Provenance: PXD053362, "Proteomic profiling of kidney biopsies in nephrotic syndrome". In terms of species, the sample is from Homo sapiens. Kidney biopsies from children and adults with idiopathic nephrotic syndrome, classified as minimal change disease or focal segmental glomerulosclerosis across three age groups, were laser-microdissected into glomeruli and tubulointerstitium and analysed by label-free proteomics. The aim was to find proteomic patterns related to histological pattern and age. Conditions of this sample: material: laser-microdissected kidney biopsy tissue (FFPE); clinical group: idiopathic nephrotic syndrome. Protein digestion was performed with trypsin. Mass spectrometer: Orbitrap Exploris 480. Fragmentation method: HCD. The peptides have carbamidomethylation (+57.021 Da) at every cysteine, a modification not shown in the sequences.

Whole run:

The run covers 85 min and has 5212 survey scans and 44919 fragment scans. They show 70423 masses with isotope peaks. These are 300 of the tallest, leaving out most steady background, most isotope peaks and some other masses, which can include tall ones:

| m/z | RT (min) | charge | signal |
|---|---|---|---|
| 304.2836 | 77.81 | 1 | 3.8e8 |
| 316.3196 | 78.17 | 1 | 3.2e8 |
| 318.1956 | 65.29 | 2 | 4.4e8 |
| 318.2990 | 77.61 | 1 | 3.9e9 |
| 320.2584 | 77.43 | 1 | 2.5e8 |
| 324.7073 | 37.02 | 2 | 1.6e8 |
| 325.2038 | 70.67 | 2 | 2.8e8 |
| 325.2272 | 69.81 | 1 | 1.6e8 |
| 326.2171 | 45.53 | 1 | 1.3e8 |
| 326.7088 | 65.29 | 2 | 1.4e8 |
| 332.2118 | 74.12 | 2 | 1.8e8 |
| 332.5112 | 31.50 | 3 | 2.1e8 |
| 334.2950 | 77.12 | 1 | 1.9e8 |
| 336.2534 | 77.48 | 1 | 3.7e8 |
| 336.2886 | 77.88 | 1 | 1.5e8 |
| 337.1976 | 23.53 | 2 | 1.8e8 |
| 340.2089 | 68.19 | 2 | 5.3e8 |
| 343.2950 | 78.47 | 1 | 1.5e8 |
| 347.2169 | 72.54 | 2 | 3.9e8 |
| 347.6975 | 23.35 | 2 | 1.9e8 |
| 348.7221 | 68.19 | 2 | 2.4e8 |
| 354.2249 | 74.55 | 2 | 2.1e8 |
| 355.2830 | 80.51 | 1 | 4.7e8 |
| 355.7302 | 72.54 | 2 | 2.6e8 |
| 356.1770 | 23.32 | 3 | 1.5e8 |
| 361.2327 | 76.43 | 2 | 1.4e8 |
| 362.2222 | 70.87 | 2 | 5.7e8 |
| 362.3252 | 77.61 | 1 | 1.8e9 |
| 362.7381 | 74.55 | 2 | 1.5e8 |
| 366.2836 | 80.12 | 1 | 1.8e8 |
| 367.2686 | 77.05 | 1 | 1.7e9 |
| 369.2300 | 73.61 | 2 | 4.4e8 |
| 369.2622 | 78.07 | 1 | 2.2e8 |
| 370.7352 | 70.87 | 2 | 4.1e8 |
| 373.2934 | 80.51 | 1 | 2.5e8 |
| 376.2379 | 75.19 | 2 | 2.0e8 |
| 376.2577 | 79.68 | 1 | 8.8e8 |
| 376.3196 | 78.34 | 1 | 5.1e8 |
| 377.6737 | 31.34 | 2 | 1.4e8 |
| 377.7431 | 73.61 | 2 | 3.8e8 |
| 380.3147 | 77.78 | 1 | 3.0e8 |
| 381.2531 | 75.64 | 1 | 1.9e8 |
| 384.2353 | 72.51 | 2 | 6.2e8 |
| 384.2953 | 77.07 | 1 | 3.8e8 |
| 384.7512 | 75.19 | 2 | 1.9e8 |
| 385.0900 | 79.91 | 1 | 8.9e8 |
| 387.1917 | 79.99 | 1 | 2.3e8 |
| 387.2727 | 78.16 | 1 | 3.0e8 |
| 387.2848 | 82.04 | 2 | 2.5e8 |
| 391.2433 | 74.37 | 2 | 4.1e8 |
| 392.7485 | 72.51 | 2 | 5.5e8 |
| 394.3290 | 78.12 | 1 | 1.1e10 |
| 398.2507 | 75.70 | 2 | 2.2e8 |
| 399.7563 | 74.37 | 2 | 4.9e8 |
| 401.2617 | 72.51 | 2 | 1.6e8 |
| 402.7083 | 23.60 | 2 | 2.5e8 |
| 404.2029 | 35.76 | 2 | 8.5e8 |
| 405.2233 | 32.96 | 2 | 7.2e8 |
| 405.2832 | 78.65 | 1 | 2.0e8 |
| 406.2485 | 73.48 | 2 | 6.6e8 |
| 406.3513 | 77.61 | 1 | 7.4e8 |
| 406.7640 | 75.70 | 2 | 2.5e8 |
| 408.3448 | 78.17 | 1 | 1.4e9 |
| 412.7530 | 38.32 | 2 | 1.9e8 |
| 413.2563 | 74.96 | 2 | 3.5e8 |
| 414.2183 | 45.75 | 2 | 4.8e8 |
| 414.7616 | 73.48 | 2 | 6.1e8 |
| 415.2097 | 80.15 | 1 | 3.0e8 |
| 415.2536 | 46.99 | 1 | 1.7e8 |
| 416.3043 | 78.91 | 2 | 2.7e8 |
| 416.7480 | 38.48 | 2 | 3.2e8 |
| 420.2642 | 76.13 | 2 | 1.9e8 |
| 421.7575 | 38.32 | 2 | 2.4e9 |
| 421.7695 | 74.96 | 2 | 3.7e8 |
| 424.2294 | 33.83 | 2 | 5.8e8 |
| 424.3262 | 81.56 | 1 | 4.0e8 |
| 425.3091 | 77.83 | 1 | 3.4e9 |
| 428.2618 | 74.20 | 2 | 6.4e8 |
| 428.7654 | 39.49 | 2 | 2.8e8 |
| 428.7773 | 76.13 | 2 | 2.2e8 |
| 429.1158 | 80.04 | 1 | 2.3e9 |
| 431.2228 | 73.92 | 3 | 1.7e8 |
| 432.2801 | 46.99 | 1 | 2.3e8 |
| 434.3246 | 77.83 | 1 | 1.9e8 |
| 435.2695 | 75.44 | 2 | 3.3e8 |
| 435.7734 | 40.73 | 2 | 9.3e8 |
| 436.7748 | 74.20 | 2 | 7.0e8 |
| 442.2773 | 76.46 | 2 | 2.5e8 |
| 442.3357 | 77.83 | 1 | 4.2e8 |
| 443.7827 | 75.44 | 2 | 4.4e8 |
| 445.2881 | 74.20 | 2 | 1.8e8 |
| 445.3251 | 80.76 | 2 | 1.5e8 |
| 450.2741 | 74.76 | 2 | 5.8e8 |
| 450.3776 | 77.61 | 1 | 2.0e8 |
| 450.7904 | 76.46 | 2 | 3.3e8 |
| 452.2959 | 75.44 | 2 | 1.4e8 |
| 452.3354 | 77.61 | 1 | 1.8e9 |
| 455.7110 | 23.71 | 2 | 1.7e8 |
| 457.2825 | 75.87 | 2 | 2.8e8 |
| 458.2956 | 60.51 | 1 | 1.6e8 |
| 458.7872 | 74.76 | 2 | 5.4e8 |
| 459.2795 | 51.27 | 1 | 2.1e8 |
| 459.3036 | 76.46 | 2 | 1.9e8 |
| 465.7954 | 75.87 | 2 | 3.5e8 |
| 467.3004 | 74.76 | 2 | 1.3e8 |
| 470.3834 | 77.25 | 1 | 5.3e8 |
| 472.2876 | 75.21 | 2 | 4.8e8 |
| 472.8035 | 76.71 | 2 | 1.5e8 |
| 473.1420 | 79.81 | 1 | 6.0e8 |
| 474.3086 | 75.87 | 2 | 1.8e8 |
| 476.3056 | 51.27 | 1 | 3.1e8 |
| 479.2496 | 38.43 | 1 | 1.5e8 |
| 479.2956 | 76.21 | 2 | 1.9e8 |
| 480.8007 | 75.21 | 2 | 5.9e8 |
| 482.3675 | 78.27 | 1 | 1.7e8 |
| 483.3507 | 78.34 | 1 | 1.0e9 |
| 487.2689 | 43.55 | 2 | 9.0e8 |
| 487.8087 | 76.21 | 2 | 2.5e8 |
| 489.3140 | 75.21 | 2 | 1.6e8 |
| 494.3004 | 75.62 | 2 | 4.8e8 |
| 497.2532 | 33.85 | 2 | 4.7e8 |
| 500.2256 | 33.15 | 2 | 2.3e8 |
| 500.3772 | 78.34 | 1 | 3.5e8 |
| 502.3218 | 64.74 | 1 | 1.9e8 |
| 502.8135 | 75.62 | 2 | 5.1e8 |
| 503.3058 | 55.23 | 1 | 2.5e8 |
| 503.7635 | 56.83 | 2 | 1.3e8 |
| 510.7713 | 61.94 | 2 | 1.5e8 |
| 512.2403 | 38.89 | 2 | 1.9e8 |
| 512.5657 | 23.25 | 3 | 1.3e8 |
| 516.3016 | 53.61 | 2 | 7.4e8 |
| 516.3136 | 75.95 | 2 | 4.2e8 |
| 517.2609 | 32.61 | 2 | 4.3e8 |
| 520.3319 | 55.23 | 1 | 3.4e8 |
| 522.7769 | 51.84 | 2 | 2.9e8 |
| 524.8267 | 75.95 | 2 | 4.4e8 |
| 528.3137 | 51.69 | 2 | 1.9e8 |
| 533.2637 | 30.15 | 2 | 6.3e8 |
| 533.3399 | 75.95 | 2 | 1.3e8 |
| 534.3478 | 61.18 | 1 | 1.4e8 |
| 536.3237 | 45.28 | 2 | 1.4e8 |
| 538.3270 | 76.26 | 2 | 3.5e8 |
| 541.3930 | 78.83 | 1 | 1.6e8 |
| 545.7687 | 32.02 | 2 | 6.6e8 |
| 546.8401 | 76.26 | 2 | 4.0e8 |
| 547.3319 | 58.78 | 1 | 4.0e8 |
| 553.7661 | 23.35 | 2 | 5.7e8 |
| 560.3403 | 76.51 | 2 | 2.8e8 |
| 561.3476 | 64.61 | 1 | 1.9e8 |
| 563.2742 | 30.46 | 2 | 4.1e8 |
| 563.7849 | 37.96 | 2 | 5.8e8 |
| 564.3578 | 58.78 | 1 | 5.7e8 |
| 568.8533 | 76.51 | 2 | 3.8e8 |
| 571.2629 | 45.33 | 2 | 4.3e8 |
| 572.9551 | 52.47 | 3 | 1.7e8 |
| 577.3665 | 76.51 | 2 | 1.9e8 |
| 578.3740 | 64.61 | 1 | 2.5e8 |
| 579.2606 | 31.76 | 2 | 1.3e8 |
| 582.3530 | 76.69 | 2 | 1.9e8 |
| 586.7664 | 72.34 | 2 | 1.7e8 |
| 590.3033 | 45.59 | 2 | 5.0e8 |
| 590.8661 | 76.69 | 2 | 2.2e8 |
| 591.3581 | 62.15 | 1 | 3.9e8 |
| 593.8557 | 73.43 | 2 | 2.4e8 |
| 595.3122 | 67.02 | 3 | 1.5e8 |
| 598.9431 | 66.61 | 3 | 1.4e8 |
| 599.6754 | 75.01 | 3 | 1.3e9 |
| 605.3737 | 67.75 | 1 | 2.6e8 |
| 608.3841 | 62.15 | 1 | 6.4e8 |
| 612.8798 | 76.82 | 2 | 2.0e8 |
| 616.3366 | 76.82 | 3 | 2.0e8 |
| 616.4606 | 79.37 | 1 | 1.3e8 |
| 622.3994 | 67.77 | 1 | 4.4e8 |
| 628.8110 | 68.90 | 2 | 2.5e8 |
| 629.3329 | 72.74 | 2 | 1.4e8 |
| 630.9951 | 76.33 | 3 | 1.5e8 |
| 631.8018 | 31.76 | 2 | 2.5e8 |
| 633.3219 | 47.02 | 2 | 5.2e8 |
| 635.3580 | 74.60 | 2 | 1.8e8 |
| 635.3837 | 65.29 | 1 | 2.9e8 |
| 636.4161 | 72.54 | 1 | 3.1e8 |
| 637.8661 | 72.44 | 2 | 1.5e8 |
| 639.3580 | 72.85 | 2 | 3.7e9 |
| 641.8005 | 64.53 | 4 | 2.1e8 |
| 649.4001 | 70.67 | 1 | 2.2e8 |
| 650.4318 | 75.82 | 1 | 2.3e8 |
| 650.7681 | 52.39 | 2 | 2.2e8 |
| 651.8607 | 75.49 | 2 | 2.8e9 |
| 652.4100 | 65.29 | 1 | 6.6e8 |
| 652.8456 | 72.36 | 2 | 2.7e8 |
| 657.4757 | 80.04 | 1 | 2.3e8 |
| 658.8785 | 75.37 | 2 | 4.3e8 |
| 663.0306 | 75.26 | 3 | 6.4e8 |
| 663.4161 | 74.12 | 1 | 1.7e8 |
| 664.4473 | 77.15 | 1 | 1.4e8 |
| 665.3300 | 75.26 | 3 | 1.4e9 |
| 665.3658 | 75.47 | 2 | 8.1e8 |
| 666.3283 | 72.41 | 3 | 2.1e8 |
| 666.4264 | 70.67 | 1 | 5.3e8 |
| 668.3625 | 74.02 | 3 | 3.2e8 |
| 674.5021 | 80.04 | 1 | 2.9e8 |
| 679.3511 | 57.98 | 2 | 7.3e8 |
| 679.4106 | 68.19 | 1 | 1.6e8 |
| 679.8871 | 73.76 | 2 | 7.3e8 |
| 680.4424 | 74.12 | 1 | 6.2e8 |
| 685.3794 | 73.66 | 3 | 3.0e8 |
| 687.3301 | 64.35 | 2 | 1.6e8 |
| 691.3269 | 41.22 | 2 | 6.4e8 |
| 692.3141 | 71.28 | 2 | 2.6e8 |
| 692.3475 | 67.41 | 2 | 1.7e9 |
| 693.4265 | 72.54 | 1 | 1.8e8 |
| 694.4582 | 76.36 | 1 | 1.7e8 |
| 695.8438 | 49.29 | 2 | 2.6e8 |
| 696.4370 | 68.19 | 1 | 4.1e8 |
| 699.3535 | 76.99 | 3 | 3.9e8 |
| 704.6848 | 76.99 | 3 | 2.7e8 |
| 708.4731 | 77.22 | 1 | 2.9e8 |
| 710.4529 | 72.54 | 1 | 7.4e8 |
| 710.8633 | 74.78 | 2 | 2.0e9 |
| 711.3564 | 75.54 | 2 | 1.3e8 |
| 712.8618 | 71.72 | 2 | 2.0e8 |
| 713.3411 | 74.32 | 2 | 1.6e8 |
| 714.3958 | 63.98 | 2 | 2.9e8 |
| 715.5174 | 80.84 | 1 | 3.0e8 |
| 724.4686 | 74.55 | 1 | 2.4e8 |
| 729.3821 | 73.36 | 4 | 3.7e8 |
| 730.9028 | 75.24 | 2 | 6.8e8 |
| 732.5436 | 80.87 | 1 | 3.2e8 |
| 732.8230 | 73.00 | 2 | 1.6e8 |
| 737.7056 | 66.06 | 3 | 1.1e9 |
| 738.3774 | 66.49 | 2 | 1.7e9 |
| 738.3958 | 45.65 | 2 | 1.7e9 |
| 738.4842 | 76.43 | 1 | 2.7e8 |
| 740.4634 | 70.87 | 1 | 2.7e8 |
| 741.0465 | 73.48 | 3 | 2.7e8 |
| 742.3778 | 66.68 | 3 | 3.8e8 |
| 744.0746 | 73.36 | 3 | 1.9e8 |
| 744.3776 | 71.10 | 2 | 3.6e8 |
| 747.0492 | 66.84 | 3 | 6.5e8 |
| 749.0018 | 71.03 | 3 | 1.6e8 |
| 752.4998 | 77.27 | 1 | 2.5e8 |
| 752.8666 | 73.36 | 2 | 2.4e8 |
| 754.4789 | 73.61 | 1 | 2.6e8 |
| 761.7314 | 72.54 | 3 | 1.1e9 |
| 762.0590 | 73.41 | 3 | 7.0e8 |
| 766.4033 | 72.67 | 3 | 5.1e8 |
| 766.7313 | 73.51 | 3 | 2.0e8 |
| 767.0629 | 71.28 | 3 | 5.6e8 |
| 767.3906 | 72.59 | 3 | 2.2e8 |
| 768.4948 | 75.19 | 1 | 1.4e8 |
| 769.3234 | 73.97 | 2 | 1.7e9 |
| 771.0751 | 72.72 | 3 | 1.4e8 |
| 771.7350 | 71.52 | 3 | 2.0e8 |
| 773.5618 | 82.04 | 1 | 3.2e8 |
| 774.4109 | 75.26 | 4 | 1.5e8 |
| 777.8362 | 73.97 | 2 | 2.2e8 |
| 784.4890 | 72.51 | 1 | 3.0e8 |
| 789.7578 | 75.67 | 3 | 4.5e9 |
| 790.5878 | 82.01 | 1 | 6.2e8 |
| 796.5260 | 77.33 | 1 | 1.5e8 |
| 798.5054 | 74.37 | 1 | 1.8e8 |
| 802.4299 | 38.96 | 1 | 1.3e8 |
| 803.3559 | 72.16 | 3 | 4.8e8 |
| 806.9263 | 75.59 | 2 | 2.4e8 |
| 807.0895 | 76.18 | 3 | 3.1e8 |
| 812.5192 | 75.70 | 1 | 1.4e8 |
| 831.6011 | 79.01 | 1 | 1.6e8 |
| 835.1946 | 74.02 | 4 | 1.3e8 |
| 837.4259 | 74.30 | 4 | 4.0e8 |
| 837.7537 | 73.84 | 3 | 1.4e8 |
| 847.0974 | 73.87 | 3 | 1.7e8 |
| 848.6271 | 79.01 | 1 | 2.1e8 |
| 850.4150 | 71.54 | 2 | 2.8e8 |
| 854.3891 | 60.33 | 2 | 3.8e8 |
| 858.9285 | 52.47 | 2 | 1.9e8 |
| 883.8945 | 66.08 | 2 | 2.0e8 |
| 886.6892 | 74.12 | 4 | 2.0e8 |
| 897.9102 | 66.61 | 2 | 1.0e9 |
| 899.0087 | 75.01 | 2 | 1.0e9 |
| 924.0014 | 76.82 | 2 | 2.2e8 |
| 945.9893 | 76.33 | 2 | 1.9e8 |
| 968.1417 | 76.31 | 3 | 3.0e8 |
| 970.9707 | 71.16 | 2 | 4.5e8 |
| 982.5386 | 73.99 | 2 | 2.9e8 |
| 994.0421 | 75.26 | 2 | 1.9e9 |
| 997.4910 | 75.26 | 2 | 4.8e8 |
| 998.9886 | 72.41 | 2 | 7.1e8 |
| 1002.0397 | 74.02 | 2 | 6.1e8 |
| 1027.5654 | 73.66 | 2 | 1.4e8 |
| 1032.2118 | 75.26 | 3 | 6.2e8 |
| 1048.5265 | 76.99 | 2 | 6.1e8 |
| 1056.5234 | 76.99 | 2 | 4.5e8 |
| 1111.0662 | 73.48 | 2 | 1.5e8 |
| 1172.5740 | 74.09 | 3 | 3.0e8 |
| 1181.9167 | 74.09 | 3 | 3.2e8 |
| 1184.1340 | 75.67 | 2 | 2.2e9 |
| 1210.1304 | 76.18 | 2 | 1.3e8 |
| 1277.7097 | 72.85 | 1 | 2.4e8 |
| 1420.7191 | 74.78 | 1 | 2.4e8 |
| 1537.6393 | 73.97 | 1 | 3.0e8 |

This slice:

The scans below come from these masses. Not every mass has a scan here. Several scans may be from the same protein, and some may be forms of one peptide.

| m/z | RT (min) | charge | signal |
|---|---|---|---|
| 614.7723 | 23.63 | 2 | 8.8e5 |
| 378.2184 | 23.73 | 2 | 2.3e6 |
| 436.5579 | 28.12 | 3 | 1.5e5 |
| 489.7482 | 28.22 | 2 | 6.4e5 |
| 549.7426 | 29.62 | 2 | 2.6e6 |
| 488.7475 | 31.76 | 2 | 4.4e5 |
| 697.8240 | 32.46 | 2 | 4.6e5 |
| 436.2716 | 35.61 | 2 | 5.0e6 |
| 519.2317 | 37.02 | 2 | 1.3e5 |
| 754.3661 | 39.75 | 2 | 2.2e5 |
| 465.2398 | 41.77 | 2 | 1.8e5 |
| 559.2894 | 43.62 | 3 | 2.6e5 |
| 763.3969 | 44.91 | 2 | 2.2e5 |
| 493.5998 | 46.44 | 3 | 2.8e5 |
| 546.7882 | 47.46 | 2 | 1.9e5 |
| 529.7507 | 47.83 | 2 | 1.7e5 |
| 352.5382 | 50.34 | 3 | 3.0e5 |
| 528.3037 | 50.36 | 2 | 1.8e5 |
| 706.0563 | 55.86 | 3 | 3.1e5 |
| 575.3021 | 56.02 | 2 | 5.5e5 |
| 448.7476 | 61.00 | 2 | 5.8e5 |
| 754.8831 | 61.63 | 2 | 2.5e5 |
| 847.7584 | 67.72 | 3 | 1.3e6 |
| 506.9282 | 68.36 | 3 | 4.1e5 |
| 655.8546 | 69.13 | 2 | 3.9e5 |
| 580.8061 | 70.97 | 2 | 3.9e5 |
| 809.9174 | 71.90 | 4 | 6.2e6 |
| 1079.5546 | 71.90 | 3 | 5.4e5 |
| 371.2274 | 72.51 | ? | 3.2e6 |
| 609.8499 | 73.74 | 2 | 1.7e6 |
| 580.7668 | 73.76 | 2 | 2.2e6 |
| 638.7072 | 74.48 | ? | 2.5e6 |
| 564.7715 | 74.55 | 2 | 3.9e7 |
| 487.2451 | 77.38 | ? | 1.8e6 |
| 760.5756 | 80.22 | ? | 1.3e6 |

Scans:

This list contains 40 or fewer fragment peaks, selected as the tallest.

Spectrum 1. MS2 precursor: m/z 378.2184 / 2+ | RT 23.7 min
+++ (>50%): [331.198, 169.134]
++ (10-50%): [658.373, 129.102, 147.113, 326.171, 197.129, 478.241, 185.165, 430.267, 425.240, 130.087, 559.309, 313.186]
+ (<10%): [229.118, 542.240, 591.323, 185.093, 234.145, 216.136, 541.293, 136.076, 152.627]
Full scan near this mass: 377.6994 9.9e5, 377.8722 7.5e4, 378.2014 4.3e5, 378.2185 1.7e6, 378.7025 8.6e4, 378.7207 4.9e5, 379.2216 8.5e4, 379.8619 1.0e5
Putative peptide: PVEVPSK
Assignment confidence: almost certain
Could also be: none
Peak annotations:
ion	m/z
y(1)-H2O	129.102
y(1)-NH3	130.087
y(1)	147.113
a(2)	169.134
internal PS	185.093
b(2)	197.129
y(2)-H2O	216.136
internal VE	229.118
y(2)	234.145
y(3)-H2O	313.186
b(3)	326.171
y(3)	331.198
b(4)	425.240
y(4)	430.267
y(5)-H2O	541.293
y(5)	559.309
y(6)	658.373

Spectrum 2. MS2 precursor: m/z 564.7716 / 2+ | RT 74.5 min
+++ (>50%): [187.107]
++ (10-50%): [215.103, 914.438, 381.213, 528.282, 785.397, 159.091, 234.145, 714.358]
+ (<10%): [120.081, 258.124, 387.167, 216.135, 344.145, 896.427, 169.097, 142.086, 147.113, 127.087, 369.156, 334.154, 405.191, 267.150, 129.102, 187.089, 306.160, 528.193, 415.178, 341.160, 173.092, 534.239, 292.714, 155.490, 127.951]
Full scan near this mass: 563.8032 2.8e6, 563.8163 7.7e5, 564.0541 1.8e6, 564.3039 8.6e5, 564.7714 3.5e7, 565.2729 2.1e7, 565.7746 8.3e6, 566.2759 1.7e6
Putative peptide: DVEAWFFSK
Assignment confidence: almost certain
Could also be: none
Peak annotations:
ion	m/z
imm. F	120.081
y(1)-H2O	129.102
y(1)	147.113
imm. W	159.091
a(2)	187.107
b(2)	215.103
y(2)-H2O	216.135
y(2)	234.145
internal AW	258.124
internal WF-CO	306.160
internal WF	334.154
b(3)	344.145
internal EAW-H2O	369.156
y(3)	381.213
internal EAW	387.167
internal AWF	405.191
b(4)	415.178
y(4)	528.282
y(5)	714.358
y(6)	785.397
y(7)-H2O	896.427
y(7)	914.438

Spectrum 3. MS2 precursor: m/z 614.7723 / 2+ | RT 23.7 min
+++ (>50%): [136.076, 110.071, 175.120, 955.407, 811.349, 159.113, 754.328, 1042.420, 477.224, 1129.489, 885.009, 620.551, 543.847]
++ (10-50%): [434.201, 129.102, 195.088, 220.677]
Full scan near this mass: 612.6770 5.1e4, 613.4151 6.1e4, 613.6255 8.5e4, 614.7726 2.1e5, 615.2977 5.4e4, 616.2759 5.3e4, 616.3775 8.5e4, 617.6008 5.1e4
Putative peptide: VSSGSGGGYGGGMR
Assignment confidence: almost certain
Could also be: none
Peak annotations:
ion	m/z
imm. Y	136.076
a(2)	159.113
y(1)	175.120
y(5)	477.224
y(8)	754.328
y(9)	811.349
y(11)	955.407
y(12)	1042.420
y(13)	1129.489

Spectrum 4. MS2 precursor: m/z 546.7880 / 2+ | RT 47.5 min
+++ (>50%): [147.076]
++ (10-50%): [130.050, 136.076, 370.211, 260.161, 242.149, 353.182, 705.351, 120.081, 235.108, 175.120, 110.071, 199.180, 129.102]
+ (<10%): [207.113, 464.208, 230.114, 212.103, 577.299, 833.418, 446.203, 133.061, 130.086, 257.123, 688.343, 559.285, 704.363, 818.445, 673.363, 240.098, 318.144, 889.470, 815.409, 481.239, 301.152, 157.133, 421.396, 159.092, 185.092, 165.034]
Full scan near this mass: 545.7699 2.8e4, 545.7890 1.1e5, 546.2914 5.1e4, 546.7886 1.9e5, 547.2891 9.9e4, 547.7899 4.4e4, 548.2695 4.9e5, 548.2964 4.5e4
Putative peptide: YATQLQQIQ
Assignment confidence: almost certain
Could also be: none
Peak annotations:
ion	m/z
y(1)-NH3	130.050
imm. Y	136.076
y(1)	147.076
a(2)	207.113
internal TQ-H2O	212.103
internal TQ	230.114
b(2)	235.108
y(2)-H2O	242.149
internal QQ	257.123
y(2)	260.161
internal ATQ	301.152
b(3)-H2O	318.144
y(3)-H2O	370.211
b(4)-H2O	446.203
b(5)-H2O	559.285
b(5)	577.299
b(6)	705.351
b(7)-H2O	815.409
b(7)	833.418

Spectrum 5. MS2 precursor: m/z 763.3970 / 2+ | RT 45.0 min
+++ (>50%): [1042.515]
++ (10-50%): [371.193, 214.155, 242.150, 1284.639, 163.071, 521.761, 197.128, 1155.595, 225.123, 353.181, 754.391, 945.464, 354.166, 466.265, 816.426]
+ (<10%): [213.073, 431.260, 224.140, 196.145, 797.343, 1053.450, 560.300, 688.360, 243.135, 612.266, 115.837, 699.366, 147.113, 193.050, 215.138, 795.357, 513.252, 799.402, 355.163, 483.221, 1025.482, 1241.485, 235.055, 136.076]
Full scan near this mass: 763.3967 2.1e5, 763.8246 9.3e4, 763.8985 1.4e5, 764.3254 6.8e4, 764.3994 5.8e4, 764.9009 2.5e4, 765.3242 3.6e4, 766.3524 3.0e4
Putative peptide: QLELPEQQEGQVK
Assignment confidence: almost certain
Could also be: none
Peak annotations:
ion	m/z
y(1)	147.113
a(2)	214.155
internal LE-CO	215.138
b(2)-H2O	224.140
b(2)-NH3	225.123
b(2)	242.150
internal LE	243.135
b(3)-H2O	353.181
b(3)-NH3	354.166
internal PEQ	355.163
b(3)	371.193
y(4)	431.260
b(4)-H2O	466.265
internal PEQQ	483.221
y(9)-NH3(2+)	513.252
y(9)(2+)	521.761
y(5)	560.300
internal PEQQE	612.266
y(6)	688.360
y(12)(2+)	699.366
prec-H2O(2+)	754.391
y(7)-NH3	799.402
y(7)	816.426
y(8)	945.464
y(9)-NH3	1025.482
y(9)	1042.515
y(10)	1155.595
y(11)	1284.639

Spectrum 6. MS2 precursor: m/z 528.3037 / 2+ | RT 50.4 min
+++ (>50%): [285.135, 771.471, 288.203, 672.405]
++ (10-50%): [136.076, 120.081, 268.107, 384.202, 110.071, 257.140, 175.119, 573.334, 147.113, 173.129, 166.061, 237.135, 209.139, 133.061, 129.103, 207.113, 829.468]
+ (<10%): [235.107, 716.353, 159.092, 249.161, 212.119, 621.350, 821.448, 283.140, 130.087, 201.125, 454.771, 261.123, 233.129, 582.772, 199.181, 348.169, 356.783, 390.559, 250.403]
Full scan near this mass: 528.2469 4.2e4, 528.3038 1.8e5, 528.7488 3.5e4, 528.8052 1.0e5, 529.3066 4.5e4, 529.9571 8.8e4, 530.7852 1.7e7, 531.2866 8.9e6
Putative peptide: FHVVAVDLR
Assignment confidence: almost certain
Could also be: none
Peak annotations:
ion	m/z
imm. H	110.071
imm. F	120.081
y(1)	175.119
internal HV-CO	209.139
internal HV	237.135
a(2)	257.140
b(2)	285.135
y(2)	288.203
b(3)	384.202
y(8)(2+)	454.771
y(5)	573.334
y(6)	672.405
y(7)	771.471

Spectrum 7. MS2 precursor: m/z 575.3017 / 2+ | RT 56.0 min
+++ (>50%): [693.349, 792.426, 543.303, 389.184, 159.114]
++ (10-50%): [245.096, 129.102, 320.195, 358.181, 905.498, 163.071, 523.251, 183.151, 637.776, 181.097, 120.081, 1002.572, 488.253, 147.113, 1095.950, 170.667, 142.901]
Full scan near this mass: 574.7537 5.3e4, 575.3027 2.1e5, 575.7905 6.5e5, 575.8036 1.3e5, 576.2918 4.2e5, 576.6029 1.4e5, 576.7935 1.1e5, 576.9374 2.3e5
Putative peptide: M(ox)PIVGLGTW(diox)K
Assignment confidence: more likely than not
Could also be: none
Peak annotations:
ion	m/z
y(1)-H2O	129.102
y(1)	147.113
b(2)-CH4SO	181.097
b(2)	245.096
b(3)	358.181
y(4)	523.251
prec-CH4SO(2+)	543.303
y(6)	693.349
y(7)	792.426
y(8)	905.498
y(9)	1002.572

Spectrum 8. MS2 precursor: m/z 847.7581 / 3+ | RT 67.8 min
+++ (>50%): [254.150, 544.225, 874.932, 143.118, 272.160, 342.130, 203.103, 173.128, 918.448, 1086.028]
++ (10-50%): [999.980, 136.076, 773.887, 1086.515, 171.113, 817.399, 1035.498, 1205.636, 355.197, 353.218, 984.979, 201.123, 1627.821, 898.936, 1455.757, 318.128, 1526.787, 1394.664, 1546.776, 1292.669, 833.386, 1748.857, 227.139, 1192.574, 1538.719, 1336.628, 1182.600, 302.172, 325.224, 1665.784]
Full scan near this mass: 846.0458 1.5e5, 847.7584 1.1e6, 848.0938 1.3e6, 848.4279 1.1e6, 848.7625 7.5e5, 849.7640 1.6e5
Putative peptide: GITVTAYSPLGSPDRPWAKPEDPS
Assignment confidence: almost certain
Could also be: none
Peak annotations:
ion	m/z
imm. Y	136.076
a(2)	143.118
b(2)	171.113
internal TV-CO	173.128
internal TV	201.123
y(2)	203.103
b(3)-H2O	254.150
b(3)	272.160
internal TVT	302.172
y(3)	318.128
internal PED	342.130
b(4)-H2O	353.218
internal KPE	355.197
y(5)	544.225
y(15)-H2O(2+)	817.399
y(16)(2+)	874.932
y(17)(2+)	918.448
y(18)(2+)	999.980
y(19)(2+)	1035.498
y(20)(2+)	1086.028
y(12)	1394.664
y(14)	1538.719
y(16)	1748.857

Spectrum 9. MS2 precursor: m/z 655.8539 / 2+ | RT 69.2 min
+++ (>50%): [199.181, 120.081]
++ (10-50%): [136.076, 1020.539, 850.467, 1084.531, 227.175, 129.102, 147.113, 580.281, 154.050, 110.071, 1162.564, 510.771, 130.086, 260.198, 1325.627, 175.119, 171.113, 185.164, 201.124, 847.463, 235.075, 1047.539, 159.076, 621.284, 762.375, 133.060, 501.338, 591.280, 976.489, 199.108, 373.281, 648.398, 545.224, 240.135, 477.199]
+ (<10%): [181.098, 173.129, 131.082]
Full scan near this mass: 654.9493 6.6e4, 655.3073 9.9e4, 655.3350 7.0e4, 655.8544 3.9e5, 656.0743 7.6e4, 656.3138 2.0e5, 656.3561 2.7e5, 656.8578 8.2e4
Putative peptide: LLSM(ox)SDFQILK
Assignment confidence: almost certain
Could also be: none
Peak annotations:
ion	m/z
imm. F	120.081
y(1)-H2O	129.102
y(1)-NH3	130.086
y(1)	147.113
internal LS-CO	173.129
a(2)	199.181
internal LS	201.124
b(2)	227.175
internal SM(ox)	235.075
y(2)	260.198
y(3)	373.281
y(4)	501.338
y(5)	648.398
y(7)	850.467
y(9)-CH4SO	1020.539
y(9)	1084.531

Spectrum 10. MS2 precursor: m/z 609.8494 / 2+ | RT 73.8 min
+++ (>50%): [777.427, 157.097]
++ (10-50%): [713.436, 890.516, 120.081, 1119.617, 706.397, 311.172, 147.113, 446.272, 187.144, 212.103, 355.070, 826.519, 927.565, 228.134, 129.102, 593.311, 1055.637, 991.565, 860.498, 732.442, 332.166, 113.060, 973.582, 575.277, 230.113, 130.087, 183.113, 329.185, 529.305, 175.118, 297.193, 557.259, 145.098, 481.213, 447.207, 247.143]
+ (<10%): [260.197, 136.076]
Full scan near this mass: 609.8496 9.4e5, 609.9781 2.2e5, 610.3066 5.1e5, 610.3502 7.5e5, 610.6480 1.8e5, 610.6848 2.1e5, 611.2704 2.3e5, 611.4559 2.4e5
Putative peptide: VGATLALM(ox)WLK
Assignment confidence: almost certain
Could also be: none
Peak annotations:
ion	m/z
a(2)	129.102
y(1)-NH3	130.087
y(1)	147.113
b(2)	157.097
internal GAT-H2O	212.103
b(3)	228.134
internal GAT	230.113
y(2)	260.197
b(4)-H2O	311.172
b(4)	329.185
internal ALM(ox)	332.166
y(3)	446.272
internal LM(ox)W	447.207
y(4)	593.311
y(5)	706.397
y(6)-CH4SO	713.436
y(6)	777.427
y(7)-CH4SO	826.519
y(7)	890.516
y(8)-CH4SO	927.565
y(8)	991.565
y(10)	1119.617

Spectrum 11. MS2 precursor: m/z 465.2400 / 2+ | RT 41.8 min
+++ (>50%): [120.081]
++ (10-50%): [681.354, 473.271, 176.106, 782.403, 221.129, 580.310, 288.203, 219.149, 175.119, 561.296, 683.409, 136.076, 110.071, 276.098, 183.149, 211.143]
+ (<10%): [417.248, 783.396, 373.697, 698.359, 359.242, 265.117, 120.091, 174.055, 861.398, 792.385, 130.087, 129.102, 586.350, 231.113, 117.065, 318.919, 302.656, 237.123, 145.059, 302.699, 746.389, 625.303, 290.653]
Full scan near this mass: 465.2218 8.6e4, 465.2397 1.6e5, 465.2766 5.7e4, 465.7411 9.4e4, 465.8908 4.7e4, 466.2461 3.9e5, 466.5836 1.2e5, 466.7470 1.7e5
Putative peptide: FTTYEIR
Assignment confidence: almost certain
Could also be: none
Peak annotations:
ion	m/z
imm. F	120.081
imm. Y	136.076
y(1)	175.119
a(2)	221.129
b(2)-H2O	231.113
internal TY-CO	237.123
internal TY	265.117
y(2)	288.203
y(4)(2+)	290.653
y(3)	417.248
y(4)	580.310
y(5)	681.354
y(6)	782.403

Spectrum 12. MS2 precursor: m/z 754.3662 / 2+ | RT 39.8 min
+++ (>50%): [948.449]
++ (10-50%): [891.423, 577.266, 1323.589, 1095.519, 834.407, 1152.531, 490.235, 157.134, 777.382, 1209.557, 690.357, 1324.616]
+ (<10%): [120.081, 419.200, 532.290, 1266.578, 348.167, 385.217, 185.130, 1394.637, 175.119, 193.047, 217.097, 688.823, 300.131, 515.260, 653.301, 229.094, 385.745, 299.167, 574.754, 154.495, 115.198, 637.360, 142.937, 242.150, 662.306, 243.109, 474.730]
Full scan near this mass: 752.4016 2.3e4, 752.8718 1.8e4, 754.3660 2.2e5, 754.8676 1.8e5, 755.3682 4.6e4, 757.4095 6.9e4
Putative peptide: LAGGGGFGGGSLSGGGGSR
Assignment confidence: almost certain
Could also be: none
Peak annotations:
ion	m/z
imm. F	120.081
a(2)	157.134
y(1)	175.119
b(2)	185.130
internal GGGG	229.094
b(3)	242.150
internal AGGG	243.109
b(4)	299.167
y(12)(2+)	474.730
y(6)	490.235
y(7)	577.266
y(17)-H2O(2+)	653.301
y(17)(2+)	662.306
y(18)-H2O(2+)	688.823
y(8)	690.357
y(9)	777.382
y(10)	834.407
y(11)	891.423
y(12)	948.449
y(13)	1095.519
y(14)	1152.531
y(15)	1209.557
y(16)	1266.578
y(17)	1323.589
y(18)	1394.637

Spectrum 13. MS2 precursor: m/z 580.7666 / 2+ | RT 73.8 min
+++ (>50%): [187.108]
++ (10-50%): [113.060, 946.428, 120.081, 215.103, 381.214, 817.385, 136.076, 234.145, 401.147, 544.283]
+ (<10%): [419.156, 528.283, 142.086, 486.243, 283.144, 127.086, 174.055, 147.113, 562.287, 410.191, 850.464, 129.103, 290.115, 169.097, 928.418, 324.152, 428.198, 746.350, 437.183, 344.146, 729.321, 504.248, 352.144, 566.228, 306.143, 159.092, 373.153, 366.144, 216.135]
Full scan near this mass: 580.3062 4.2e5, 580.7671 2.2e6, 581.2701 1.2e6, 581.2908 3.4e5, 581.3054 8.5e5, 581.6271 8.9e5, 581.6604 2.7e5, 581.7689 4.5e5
Against scan 2, the neutral mass is about 31.99 Da heavier. The peaks in common include scan 2's b(2), b(3), y(1), y(2), y(3) and y(4). Moved by the same mass: that scan's y(5) to 746.350, y(6) to 817.385, y(7) to 946.428.
Putative peptide: DVEAW(diox)FFSK
Assignment confidence: highly likely
Could also be: none
Peak annotations:
ion	m/z
imm. F	120.081
y(1)-H2O	129.103
y(1)	147.113
imm. W	159.092
a(2)	187.108
b(2)	215.103
y(2)-H2O	216.135
y(2)	234.145
internal AW(diox)	290.115
b(3)	344.146
internal W(diox)F	366.144
y(3)	381.214
internal EAW(diox)-H2O	401.147
internal EAW(diox)	419.156
internal AW(diox)F	437.183
y(4)	528.283
internal EAW(diox)F	566.228
y(5)-NH3	729.321
y(5)	746.350
y(6)	817.385
y(7)-H2O	928.418
y(7)	946.428

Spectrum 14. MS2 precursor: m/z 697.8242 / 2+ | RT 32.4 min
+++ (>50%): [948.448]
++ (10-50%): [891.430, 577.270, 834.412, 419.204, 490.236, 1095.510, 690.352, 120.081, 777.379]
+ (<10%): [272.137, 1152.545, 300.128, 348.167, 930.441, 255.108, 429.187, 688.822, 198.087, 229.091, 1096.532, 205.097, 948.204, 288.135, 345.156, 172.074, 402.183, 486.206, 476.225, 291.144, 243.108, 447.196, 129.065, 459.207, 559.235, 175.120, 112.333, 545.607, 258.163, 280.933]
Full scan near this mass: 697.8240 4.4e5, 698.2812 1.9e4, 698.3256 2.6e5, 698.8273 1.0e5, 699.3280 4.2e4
Relative to scan 12, the neutral mass is about 113.08 Da lighter. The peaks in common include that scan's y(7), y(8), y(9), y(10), y(11), y(12), y(13) and y(14). Shifted by that mass: scan 12's b(3) to 129.065 (b(2) here).
Putative peptide: AGGGGFGGGSLSGGGGSR
Assignment confidence: almost certain
Could also be: none
Peak annotations:
ion	m/z
imm. F	120.081
b(2)	129.065
y(1)	175.120
internal GF	205.097
internal GGGG	229.091
b(4)	243.108
a(5)	272.137
b(5)	300.128
a(6)	419.204
b(6)-H2O	429.187
b(6)	447.196
b(7)-H2O	486.206
y(6)	490.236
y(7)	577.270
prec-H2O(2+)	688.822
y(8)	690.352
y(9)	777.379
y(10)	834.412
y(11)	891.430
y(12)-H2O	930.441
y(12)	948.448
y(13)	1095.510
y(14)	1152.545

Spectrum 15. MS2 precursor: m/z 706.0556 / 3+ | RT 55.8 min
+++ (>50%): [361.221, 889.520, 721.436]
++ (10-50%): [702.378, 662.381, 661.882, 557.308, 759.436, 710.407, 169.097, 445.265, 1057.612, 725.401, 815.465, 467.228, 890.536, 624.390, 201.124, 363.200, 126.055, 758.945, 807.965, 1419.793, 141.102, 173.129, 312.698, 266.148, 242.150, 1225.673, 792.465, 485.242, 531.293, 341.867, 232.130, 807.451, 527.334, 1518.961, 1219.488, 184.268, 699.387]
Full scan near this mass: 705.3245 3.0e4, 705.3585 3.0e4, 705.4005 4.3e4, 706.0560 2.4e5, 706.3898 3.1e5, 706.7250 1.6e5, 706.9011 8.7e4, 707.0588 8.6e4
Putative peptide: SLNSTPPPPPAPAPAPPPALAR
Assignment confidence: almost certain
Could also be: none
Peak annotations:
ion	m/z
internal PA-CO	141.102
internal PA	169.097
a(2)	173.129
b(2)	201.124
internal PPA	266.148
y(6)(2+)	312.698
y(7)(2+)	361.221
internal PPPA	363.200
y(9)(2+)	445.265
b(5)-H2O	485.242
y(5)	527.334
internal PPPAPA	531.293
internal PPPPPA	557.308
y(6)	624.390
y(14)(2+)	661.882
y(14)(2+)+i	662.381
y(15)(2+)	710.407
y(7)	721.436
y(16)(2+)	758.945
y(8)	792.465
y(17)(2+)	807.451
y(9)	889.520
y(11)	1057.612
y(15)	1419.793

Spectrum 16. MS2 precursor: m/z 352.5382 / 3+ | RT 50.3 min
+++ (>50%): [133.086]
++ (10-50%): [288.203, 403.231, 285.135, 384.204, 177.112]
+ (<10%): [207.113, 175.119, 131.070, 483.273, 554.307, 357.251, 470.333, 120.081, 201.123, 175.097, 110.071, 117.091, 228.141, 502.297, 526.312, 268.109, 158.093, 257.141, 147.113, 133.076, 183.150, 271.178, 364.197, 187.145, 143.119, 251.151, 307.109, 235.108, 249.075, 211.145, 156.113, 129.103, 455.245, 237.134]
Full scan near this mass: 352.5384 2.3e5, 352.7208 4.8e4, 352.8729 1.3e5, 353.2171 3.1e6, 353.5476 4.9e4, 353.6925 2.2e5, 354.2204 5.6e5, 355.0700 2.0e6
The same neutral mass as scan 6, at another charge and at about the same time. Shared peaks include that scan's b(2), b(3), y(1) and y(2).
Putative peptide: FHVVAVDLR
Assignment confidence: almost certain
Could also be: none
Peak annotations:
ion	m/z
imm. H	110.071
imm. F	120.081
y(1)-NH3	158.093
y(1)	175.119
a(2)	257.141
y(2)-NH3	271.178
b(2)	285.135
y(2)	288.203
b(3)	384.204
y(3)	403.231
b(4)	483.273
y(4)	502.297
a(5)	526.312
b(5)	554.307

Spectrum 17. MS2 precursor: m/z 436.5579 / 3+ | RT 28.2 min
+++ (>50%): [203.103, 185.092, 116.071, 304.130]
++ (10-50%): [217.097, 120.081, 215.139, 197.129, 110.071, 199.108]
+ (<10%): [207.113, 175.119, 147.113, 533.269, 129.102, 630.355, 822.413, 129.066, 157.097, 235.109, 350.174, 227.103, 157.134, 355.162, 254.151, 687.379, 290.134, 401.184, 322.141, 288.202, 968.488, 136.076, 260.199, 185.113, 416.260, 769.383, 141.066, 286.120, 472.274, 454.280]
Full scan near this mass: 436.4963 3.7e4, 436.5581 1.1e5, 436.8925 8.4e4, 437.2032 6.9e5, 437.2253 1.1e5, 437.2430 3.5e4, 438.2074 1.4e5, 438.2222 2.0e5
Putative peptide: ELPEQQEGHLK
Assignment confidence: highly likely
Could also be: none
Peak annotations:
ion	m/z
imm. H	110.071
y(1)-H2O	129.102
y(1)	147.113
a(2)	215.139
y(2)	260.199
y(4)	454.280
y(9)(2+)	533.269
y(7)-NH3	822.413
y(8)	968.488

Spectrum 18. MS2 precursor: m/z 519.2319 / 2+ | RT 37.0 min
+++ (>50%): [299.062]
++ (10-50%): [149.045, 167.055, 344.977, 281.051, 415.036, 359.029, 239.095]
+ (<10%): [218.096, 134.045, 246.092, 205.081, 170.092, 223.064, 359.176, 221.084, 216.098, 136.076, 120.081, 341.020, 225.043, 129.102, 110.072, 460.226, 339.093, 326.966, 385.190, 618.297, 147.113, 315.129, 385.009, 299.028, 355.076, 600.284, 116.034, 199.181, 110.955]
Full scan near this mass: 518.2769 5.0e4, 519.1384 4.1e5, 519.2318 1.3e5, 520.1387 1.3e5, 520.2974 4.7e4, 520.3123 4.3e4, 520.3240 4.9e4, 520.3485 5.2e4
Putative peptide: NMITGTSQAD
Assignment confidence: highly likely
Could also be: none
Peak annotations:
ion	m/z
y(1)-H2O	116.034
y(1)	134.045
y(2)	205.081
a(2)	218.096
b(2)	246.092
y(3)-H2O	315.129
b(3)	359.176
b(4)	460.226
b(6)-H2O	600.284
b(6)	618.297

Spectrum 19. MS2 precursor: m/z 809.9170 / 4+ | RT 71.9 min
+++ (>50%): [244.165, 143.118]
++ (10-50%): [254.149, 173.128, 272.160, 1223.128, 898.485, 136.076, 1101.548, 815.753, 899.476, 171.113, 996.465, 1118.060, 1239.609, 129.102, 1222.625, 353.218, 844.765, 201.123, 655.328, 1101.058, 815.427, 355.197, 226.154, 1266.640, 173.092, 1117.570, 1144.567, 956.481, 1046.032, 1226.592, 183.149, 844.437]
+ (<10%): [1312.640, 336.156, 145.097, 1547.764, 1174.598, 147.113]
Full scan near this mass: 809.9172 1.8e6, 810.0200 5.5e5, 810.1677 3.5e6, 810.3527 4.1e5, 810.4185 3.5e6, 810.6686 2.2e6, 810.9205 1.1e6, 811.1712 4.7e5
Relative to scan 8, the neutral mass is about 695.39 Da heavier. The peaks in common include that scan's b(2) and b(3). Shifted by that mass, divided by the ion's charge: scan 8's y(2) to 898.485 (y(8) here), y(5) to 1239.609 (y(11) here), y(16)(2+) to 1222.625 (y(22)(2+) here).
Putative peptide: GITVTAYSPLGSPDRPWAKPEDPSLLEDPK
Assignment confidence: highly likely
Could also be: none
Peak annotations:
ion	m/z
y(1)-H2O	129.102
imm. Y	136.076
a(2)	143.118
internal TA-CO	145.097
y(1)	147.113
b(2)	171.113
internal TA	173.092
internal TV-CO	173.128
internal TV	201.123
y(2)-H2O	226.154
y(2)	244.165
b(3)-H2O	254.149
b(3)	272.160
internal TAY	336.156
b(4)-H2O	353.218
internal KPE	355.197
internal PSLLED	655.328
y(22)(3+)	815.427
y(23)(3+)	844.437
y(23)(3+)+i	844.765
y(8)	898.485
y(22)(2+)	1222.625
y(22)(2+)+i	1223.128
y(11)	1239.609

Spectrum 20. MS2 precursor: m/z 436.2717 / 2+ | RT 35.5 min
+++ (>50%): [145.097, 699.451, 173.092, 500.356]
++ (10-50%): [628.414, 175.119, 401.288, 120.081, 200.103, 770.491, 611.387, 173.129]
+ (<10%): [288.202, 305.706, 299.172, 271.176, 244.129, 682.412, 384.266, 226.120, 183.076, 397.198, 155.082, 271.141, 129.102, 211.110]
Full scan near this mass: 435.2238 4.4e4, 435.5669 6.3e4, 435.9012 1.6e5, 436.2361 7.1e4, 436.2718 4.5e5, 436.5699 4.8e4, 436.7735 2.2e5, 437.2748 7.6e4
Putative peptide: TAAQVLIR
Assignment confidence: almost certain
Could also be: none
Peak annotations:
ion	m/z
a(2)	145.097
b(2)-H2O	155.082
b(2)	173.092
y(1)	175.119
internal AQ	200.103
b(3)-H2O	226.120
b(3)	244.129
internal AAQ	271.141
y(2)-NH3	271.176
y(2)	288.202
internal AQV	299.172
y(3)	401.288
y(4)	500.356
y(5)-NH3	611.387
y(5)	628.414
y(6)	699.451
y(7)	770.491

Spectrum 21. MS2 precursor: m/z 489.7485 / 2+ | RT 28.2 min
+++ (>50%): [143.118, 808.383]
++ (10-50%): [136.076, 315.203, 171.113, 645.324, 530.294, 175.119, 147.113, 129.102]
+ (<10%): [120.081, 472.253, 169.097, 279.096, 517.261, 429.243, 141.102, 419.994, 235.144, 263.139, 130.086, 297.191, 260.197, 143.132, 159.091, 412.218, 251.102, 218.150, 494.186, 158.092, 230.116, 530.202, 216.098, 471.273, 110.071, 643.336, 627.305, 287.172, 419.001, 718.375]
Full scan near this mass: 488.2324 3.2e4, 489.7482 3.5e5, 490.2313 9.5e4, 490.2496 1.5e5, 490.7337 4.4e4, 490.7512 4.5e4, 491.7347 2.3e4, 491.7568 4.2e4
Putative peptide: AVYDTNPAK
Assignment confidence: almost certain
Could also be: none
Peak annotations:
ion	m/z
y(1)-H2O	129.102
y(1)-NH3	130.086
imm. Y	136.076
internal PA-CO	141.102
a(2)	143.118
y(1)	147.113
internal PA	169.097
b(2)	171.113
internal TN	216.098
y(2)	218.150
internal VY-CO	235.144
internal YD-CO	251.102
internal VY	263.139
internal YD	279.096
y(3)-H2O	297.191
y(3)	315.203
y(4)-NH3	412.218
y(4)	429.243
internal YDTN	494.186
y(5)	530.294
y(6)-H2O	627.305
y(6)	645.324
y(7)	808.383

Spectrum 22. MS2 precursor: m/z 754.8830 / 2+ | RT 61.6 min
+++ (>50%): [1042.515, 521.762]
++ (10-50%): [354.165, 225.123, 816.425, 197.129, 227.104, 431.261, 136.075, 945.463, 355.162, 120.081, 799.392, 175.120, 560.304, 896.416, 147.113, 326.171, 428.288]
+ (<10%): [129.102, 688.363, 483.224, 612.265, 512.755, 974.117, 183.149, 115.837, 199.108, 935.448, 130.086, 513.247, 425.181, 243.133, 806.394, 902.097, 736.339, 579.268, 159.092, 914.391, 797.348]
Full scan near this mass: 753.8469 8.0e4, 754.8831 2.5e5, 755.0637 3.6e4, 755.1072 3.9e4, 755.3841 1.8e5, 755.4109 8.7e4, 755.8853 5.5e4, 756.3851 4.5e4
Compared with scan 5, this peptide measures about 17.03 Da lighter. The peaks in common include scan 5's y(1), y(4), y(5), y(6), y(7), y(8), y(9) and y(9)(2+). Shifted by that mass: scan 5's b(2) to 225.123, b(3) to 354.165.
Putative peptide: (pyro)-QLELPEQQEGQVK
Assignment confidence: almost certain
Could also be: none
Peak annotations:
ion	m/z
y(1)-H2O	129.102
y(1)-NH3	130.086
y(1)	147.113
a(2)	197.129
internal PE-CO	199.108
b(2)	225.123
internal PE	227.104
internal LE	243.133
a(3)	326.171
b(3)	354.165
internal PEQ	355.162
y(4)	431.261
y(9)-H2O(2+)	512.755
y(9)-NH3(2+)	513.247
y(9)(2+)	521.762
y(5)	560.304
internal PEQQE	612.265
y(6)	688.363
y(7)-NH3	799.392
y(7)	816.425
y(8)	945.463
y(9)	1042.515

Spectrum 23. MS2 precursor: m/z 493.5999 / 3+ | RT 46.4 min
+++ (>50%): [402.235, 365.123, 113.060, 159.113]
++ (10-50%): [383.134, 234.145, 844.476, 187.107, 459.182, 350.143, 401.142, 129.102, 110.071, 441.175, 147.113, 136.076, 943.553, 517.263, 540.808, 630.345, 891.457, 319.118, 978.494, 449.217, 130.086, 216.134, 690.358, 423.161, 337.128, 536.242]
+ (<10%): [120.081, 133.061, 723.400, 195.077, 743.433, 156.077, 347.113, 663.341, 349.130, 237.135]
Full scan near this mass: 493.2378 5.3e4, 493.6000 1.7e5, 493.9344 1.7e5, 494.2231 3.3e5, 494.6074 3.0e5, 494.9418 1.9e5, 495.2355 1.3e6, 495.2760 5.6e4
Putative peptide: VSPDHVTLLDPASK
Assignment confidence: almost certain
Could also be: none
Peak annotations:
ion	m/z
imm. H	110.071
y(1)-H2O	129.102
y(1)-NH3	130.086
y(1)	147.113
a(2)	159.113
b(2)	187.107
y(2)-H2O	216.134
y(2)	234.145
internal HV	237.135
internal PDH	350.143
y(4)	402.235
internal PDHV	449.217
y(5)	517.263
b(5)	536.242
y(10)(2+)	540.808
y(6)	630.345
y(13)(2+)	690.358
y(7)	743.433
y(8)	844.476
y(9)	943.553

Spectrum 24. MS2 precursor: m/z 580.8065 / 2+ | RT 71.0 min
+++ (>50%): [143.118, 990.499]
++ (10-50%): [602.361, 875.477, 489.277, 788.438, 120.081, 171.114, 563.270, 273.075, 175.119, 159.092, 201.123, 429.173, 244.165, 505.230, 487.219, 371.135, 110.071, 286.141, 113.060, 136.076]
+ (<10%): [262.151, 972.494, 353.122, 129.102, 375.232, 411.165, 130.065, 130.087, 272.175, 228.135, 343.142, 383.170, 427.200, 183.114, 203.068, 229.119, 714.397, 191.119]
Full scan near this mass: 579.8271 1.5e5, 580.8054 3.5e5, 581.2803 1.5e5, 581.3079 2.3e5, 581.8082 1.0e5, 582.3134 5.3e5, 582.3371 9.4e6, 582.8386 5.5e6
Putative peptide: GIDSWINLSR
Assignment confidence: almost certain
Could also be: none
Peak annotations:
ion	m/z
a(2)	143.118
imm. W	159.092
b(2)	171.114
y(1)	175.119
internal LS-H2O	183.114
internal LS	201.123
internal DS	203.068
internal IN	228.135
internal ID	229.119
y(2)	262.151
b(3)	286.141
y(3)	375.232
y(4)	489.277
y(5)	602.361
y(6)	788.438
y(7)	875.477
y(8)-H2O	972.494
y(8)	990.499

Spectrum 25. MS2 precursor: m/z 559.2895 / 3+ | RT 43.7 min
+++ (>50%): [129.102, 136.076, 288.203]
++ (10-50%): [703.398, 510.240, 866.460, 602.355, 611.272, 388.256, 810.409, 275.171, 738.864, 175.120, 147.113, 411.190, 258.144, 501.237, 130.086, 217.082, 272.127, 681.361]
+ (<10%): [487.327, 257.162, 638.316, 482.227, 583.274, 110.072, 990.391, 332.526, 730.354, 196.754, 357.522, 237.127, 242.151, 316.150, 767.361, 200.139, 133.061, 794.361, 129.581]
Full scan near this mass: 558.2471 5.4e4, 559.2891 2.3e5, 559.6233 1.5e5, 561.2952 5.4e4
Putative peptide: AKPPSEAEYTDVLQK
Assignment confidence: almost certain
Could also be: none
Peak annotations:
ion	m/z
y(1)-H2O	129.102
y(1)-NH3	130.086
imm. Y	136.076
y(1)	147.113
b(2)	200.139
internal SE	217.082
internal LQ	242.151
y(2)-H2O	257.162
y(2)-NH3	258.144
y(2)	275.171
internal TDV	316.150
y(3)	388.256
internal PPSE	411.190
internal PPSEA	482.227
y(4)	487.327
y(5)	602.355
internal PPSEAE	611.272
b(7)	681.361
y(6)	703.398
y(13)-NH3(2+)	730.354
y(13)(2+)	738.864
b(8)	810.409
y(7)	866.460

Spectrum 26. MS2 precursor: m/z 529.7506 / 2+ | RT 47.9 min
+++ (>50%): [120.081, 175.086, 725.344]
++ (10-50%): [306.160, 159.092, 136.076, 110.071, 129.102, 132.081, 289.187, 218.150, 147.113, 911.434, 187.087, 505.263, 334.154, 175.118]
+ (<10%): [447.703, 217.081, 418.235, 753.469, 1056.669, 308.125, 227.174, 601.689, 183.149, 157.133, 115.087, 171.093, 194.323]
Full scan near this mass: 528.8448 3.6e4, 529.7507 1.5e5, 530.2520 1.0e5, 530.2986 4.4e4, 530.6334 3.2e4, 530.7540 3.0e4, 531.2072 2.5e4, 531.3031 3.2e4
Putative peptide: FWGYSEAAK
Assignment confidence: almost certain
Could also be: none
Peak annotations:
ion	m/z
imm. F	120.081
y(1)-H2O	129.102
imm. Y	136.076
y(1)	147.113
imm. W	159.092
internal SE	217.081
y(2)	218.150
y(3)	289.187
a(2)	306.160
internal GYS	308.125
b(2)	334.154
y(4)	418.235
y(8)-NH3(2+)	447.703
y(5)	505.263
y(7)	725.344
y(8)	911.434

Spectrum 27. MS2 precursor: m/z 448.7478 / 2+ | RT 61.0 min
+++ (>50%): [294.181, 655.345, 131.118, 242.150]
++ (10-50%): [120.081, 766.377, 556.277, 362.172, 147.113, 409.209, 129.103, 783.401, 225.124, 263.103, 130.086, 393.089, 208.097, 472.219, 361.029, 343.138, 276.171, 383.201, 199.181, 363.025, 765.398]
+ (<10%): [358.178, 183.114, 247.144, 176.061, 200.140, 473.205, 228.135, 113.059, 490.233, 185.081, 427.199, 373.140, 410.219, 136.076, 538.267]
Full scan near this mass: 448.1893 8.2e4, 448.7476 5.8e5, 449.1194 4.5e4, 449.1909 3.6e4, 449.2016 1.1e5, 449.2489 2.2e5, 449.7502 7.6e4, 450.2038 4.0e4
Putative peptide: IQVFDFK
Assignment confidence: almost certain
Could also be: none
Peak annotations:
ion	m/z
imm. F	120.081
y(1)-H2O	129.103
y(1)-NH3	130.086
y(1)	147.113
internal QV-CO	200.140
b(2)-NH3	225.124
internal QV	228.135
b(2)	242.150
internal VF	247.144
internal FD	263.103
y(2)-H2O	276.171
y(2)	294.181
internal VFD	362.172
y(6)-H2O(2+)	383.201
y(3)	409.209
internal QVFD	490.233
y(4)-H2O	538.267
y(4)	556.277
y(5)	655.345
y(6)-H2O	765.398
y(6)-NH3	766.377
y(6)	783.401

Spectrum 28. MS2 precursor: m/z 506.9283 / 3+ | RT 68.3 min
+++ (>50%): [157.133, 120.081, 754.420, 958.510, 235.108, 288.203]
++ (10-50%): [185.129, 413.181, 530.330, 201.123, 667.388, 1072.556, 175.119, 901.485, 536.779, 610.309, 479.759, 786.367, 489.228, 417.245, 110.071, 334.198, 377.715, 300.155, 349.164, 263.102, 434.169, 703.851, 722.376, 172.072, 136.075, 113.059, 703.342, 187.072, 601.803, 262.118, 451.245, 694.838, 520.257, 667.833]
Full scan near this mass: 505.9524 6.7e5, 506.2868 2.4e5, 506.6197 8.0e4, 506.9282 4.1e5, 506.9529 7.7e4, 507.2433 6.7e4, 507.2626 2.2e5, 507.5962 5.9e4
Putative peptide: LADFNGFSHLELR
Assignment confidence: almost certain
Could also be: none
Peak annotations:
ion	m/z
imm. H	110.071
imm. F	120.081
a(2)	157.133
internal NG	172.072
y(1)	175.119
b(2)	185.129
internal AD	187.072
internal FS	235.108
internal FN	262.118
internal DF	263.102
y(2)	288.203
b(3)	300.155
y(5)(2+)	334.198
y(6)(2+)	377.715
y(3)	417.245
internal DFNG	434.169
y(7)(2+)	451.245
y(8)(2+)	479.759
y(4)	530.330
y(9)(2+)	536.779
y(10)-NH3(2+)	601.803
y(10)(2+)	610.309
y(5)	667.388
y(11)(2+)	667.833
y(12)-NH3(2+)	694.838
y(12)(2+)	703.342
y(6)	754.420
y(7)	901.485
y(8)	958.510
y(9)	1072.556

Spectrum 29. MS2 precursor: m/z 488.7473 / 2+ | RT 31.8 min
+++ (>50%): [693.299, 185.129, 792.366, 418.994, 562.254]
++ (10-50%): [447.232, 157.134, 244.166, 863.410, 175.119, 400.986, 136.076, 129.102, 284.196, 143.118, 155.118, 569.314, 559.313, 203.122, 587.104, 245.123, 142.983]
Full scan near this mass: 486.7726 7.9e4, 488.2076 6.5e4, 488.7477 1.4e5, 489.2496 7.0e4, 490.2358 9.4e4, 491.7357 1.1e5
Putative peptide: LAVMDSQGR
Assignment confidence: almost certain
Could also be: none
Peak annotations:
ion	m/z
a(2)	157.134
y(1)	175.119
b(2)	185.129
b(3)	284.196
y(4)	447.232
y(5)	562.254
y(6)	693.299
y(7)	792.366
y(8)	863.410

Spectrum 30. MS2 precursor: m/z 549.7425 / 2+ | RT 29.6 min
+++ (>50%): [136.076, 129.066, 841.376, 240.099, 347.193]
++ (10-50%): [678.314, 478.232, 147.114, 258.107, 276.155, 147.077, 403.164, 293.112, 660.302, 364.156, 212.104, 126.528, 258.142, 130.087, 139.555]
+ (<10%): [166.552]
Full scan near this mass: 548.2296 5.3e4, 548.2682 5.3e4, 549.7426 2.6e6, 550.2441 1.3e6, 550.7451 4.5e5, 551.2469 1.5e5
Putative peptide: EQYEAMAEK
Assignment confidence: almost certain
Could also be: none
Peak annotations:
ion	m/z
y(1)-NH3	130.087
imm. Y	136.076
y(1)	147.114
b(2)-H2O	240.099
b(2)	258.107
y(2)-H2O	258.142
y(2)	276.155
internal YE	293.112
y(3)	347.193
b(3)-H2O	403.164
y(4)	478.232
y(6)-H2O	660.302
y(6)	678.314
y(7)	841.376

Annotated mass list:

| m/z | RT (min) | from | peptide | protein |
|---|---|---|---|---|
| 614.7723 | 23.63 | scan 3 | VSSGSGGGYGGGMR | KRT15 (or a close relative), a contaminant |
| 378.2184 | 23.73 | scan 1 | PVEVPSK | IVL |
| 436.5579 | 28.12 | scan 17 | ELPEQQEGHLK | IVL |
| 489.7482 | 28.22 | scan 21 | AVYDTNPAK | GLTP |
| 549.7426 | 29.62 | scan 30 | EQYEAMAEK | KRT15 (or a close relative), a contaminant |
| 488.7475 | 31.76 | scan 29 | LAVMDSQGR | EPS8L1 |
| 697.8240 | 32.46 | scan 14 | AGGGGFGGGSLSGGGGSR | KRT15 (or a close relative), a contaminant |
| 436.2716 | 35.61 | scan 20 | TAAQVLIR | AKR1B10 |
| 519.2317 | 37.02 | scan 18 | NMITGTSQAD | EEF1A1 (or a close relative) |
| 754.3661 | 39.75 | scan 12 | LAGGGGFGGGSLSGGGGSR | KRT15 (or a close relative), a contaminant |
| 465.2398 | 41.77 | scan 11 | FTTYEIR | SNX3 |
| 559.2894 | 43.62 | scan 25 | AKPPSEAEYTDVLQK | EPS8L1 |
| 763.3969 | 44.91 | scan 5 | QLELPEQQEGQVK | IVL |
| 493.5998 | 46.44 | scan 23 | VSPDHVTLLDPASK | EPS8L1 |
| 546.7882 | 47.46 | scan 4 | YATQLQQIQ | KRT15 (or a close relative), a contaminant |
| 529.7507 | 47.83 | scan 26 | FWGYSEAAK | MGST2 |
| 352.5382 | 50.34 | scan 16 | FHVVAVDLR | EPHX3 |
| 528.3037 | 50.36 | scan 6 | FHVVAVDLR | EPHX3 |
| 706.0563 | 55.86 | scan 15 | SLNSTPPPPPAPAPAPPPALAR | EPS8L1 |
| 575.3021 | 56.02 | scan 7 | M(ox)PIVGLGTW(diox)K (uncertain) | AKR1B10, if the peptide is right |
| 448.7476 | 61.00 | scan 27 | IQVFDFK | AKR1B10 (or a close relative) |
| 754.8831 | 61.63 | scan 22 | (pyro)-QLELPEQQEGQVK | IVL |
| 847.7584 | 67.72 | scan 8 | GITVTAYSPLGSPDRPWAKPEDPS | AKR1B10 (or a close relative) |
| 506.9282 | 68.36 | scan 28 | LADFNGFSHLELR | AGRN |
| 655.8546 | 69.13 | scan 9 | LLSM(ox)SDFQILK | EPHX3 |
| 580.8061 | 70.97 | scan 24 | GIDSWINLSR | RASAL1 |
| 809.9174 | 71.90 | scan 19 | GITVTAYSPLGSPDRPWAKPEDPSLLEDPK | AKR1B10 (or a close relative) |
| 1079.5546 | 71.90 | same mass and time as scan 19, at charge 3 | GITVTAYSPLGSPDRPWAKPEDPSLLEDPK | AKR1B10 (or a close relative) |
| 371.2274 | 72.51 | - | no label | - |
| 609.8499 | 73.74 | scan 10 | VGATLALM(ox)WLK | GLTP |
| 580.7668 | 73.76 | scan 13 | DVEAW(diox)FFSK | KRT15 (or a close relative), a contaminant |
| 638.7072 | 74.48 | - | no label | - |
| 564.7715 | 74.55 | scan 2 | DVEAWFFSK | KRT15 (or a close relative), a contaminant |
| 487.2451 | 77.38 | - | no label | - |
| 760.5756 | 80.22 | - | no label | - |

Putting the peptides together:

- Scans 1, 5, 17 and 22: 3 peptides of Involucrin (IVL, P07476). These scans cover residues 52-58, 154-164 and 469-481 of its 585 residues.
- Scans 2, 3, 4, 12, 13, 14 and 30: 6 peptides of Keratin, type I cytoskeletal 15 (KRT15, P19012), a common contaminant. These scans cover residues 24-42, 52-65, 280-288, 292-300 and 357-365 of its 456 residues.
- Scans 6, 9 and 16: 2 peptides of Epoxide hydrolase 3 (EPHX3, Q9H6B9). These scans cover residues 124-132 and 233-243 of its 360 residues.
- Scans 8, 19, 20 and 27: 4 peptides of Aldo-keto reductase family 1 member B10 (AKR1B10, O60218). These scans cover residues 204-233, 244-251 and 274-280 of its 316 residues. 3 of the peptides could also come from a close relative. Scan 7 may belong here too.
- Scans 10 and 21: 2 peptides of Glycolipid transfer protein (GLTP, Q9NZD2). These scans cover residues 58-66 and 88-98 of its 209 residues.
- Scans 15, 23, 25 and 29: 4 peptides of Epidermal growth factor receptor kinase substrate 8-like protein 1 (EPS8L1, Q8TE68). These scans cover residues 62-70, 80-93, 308-322 and 549-570 of its 723 residues.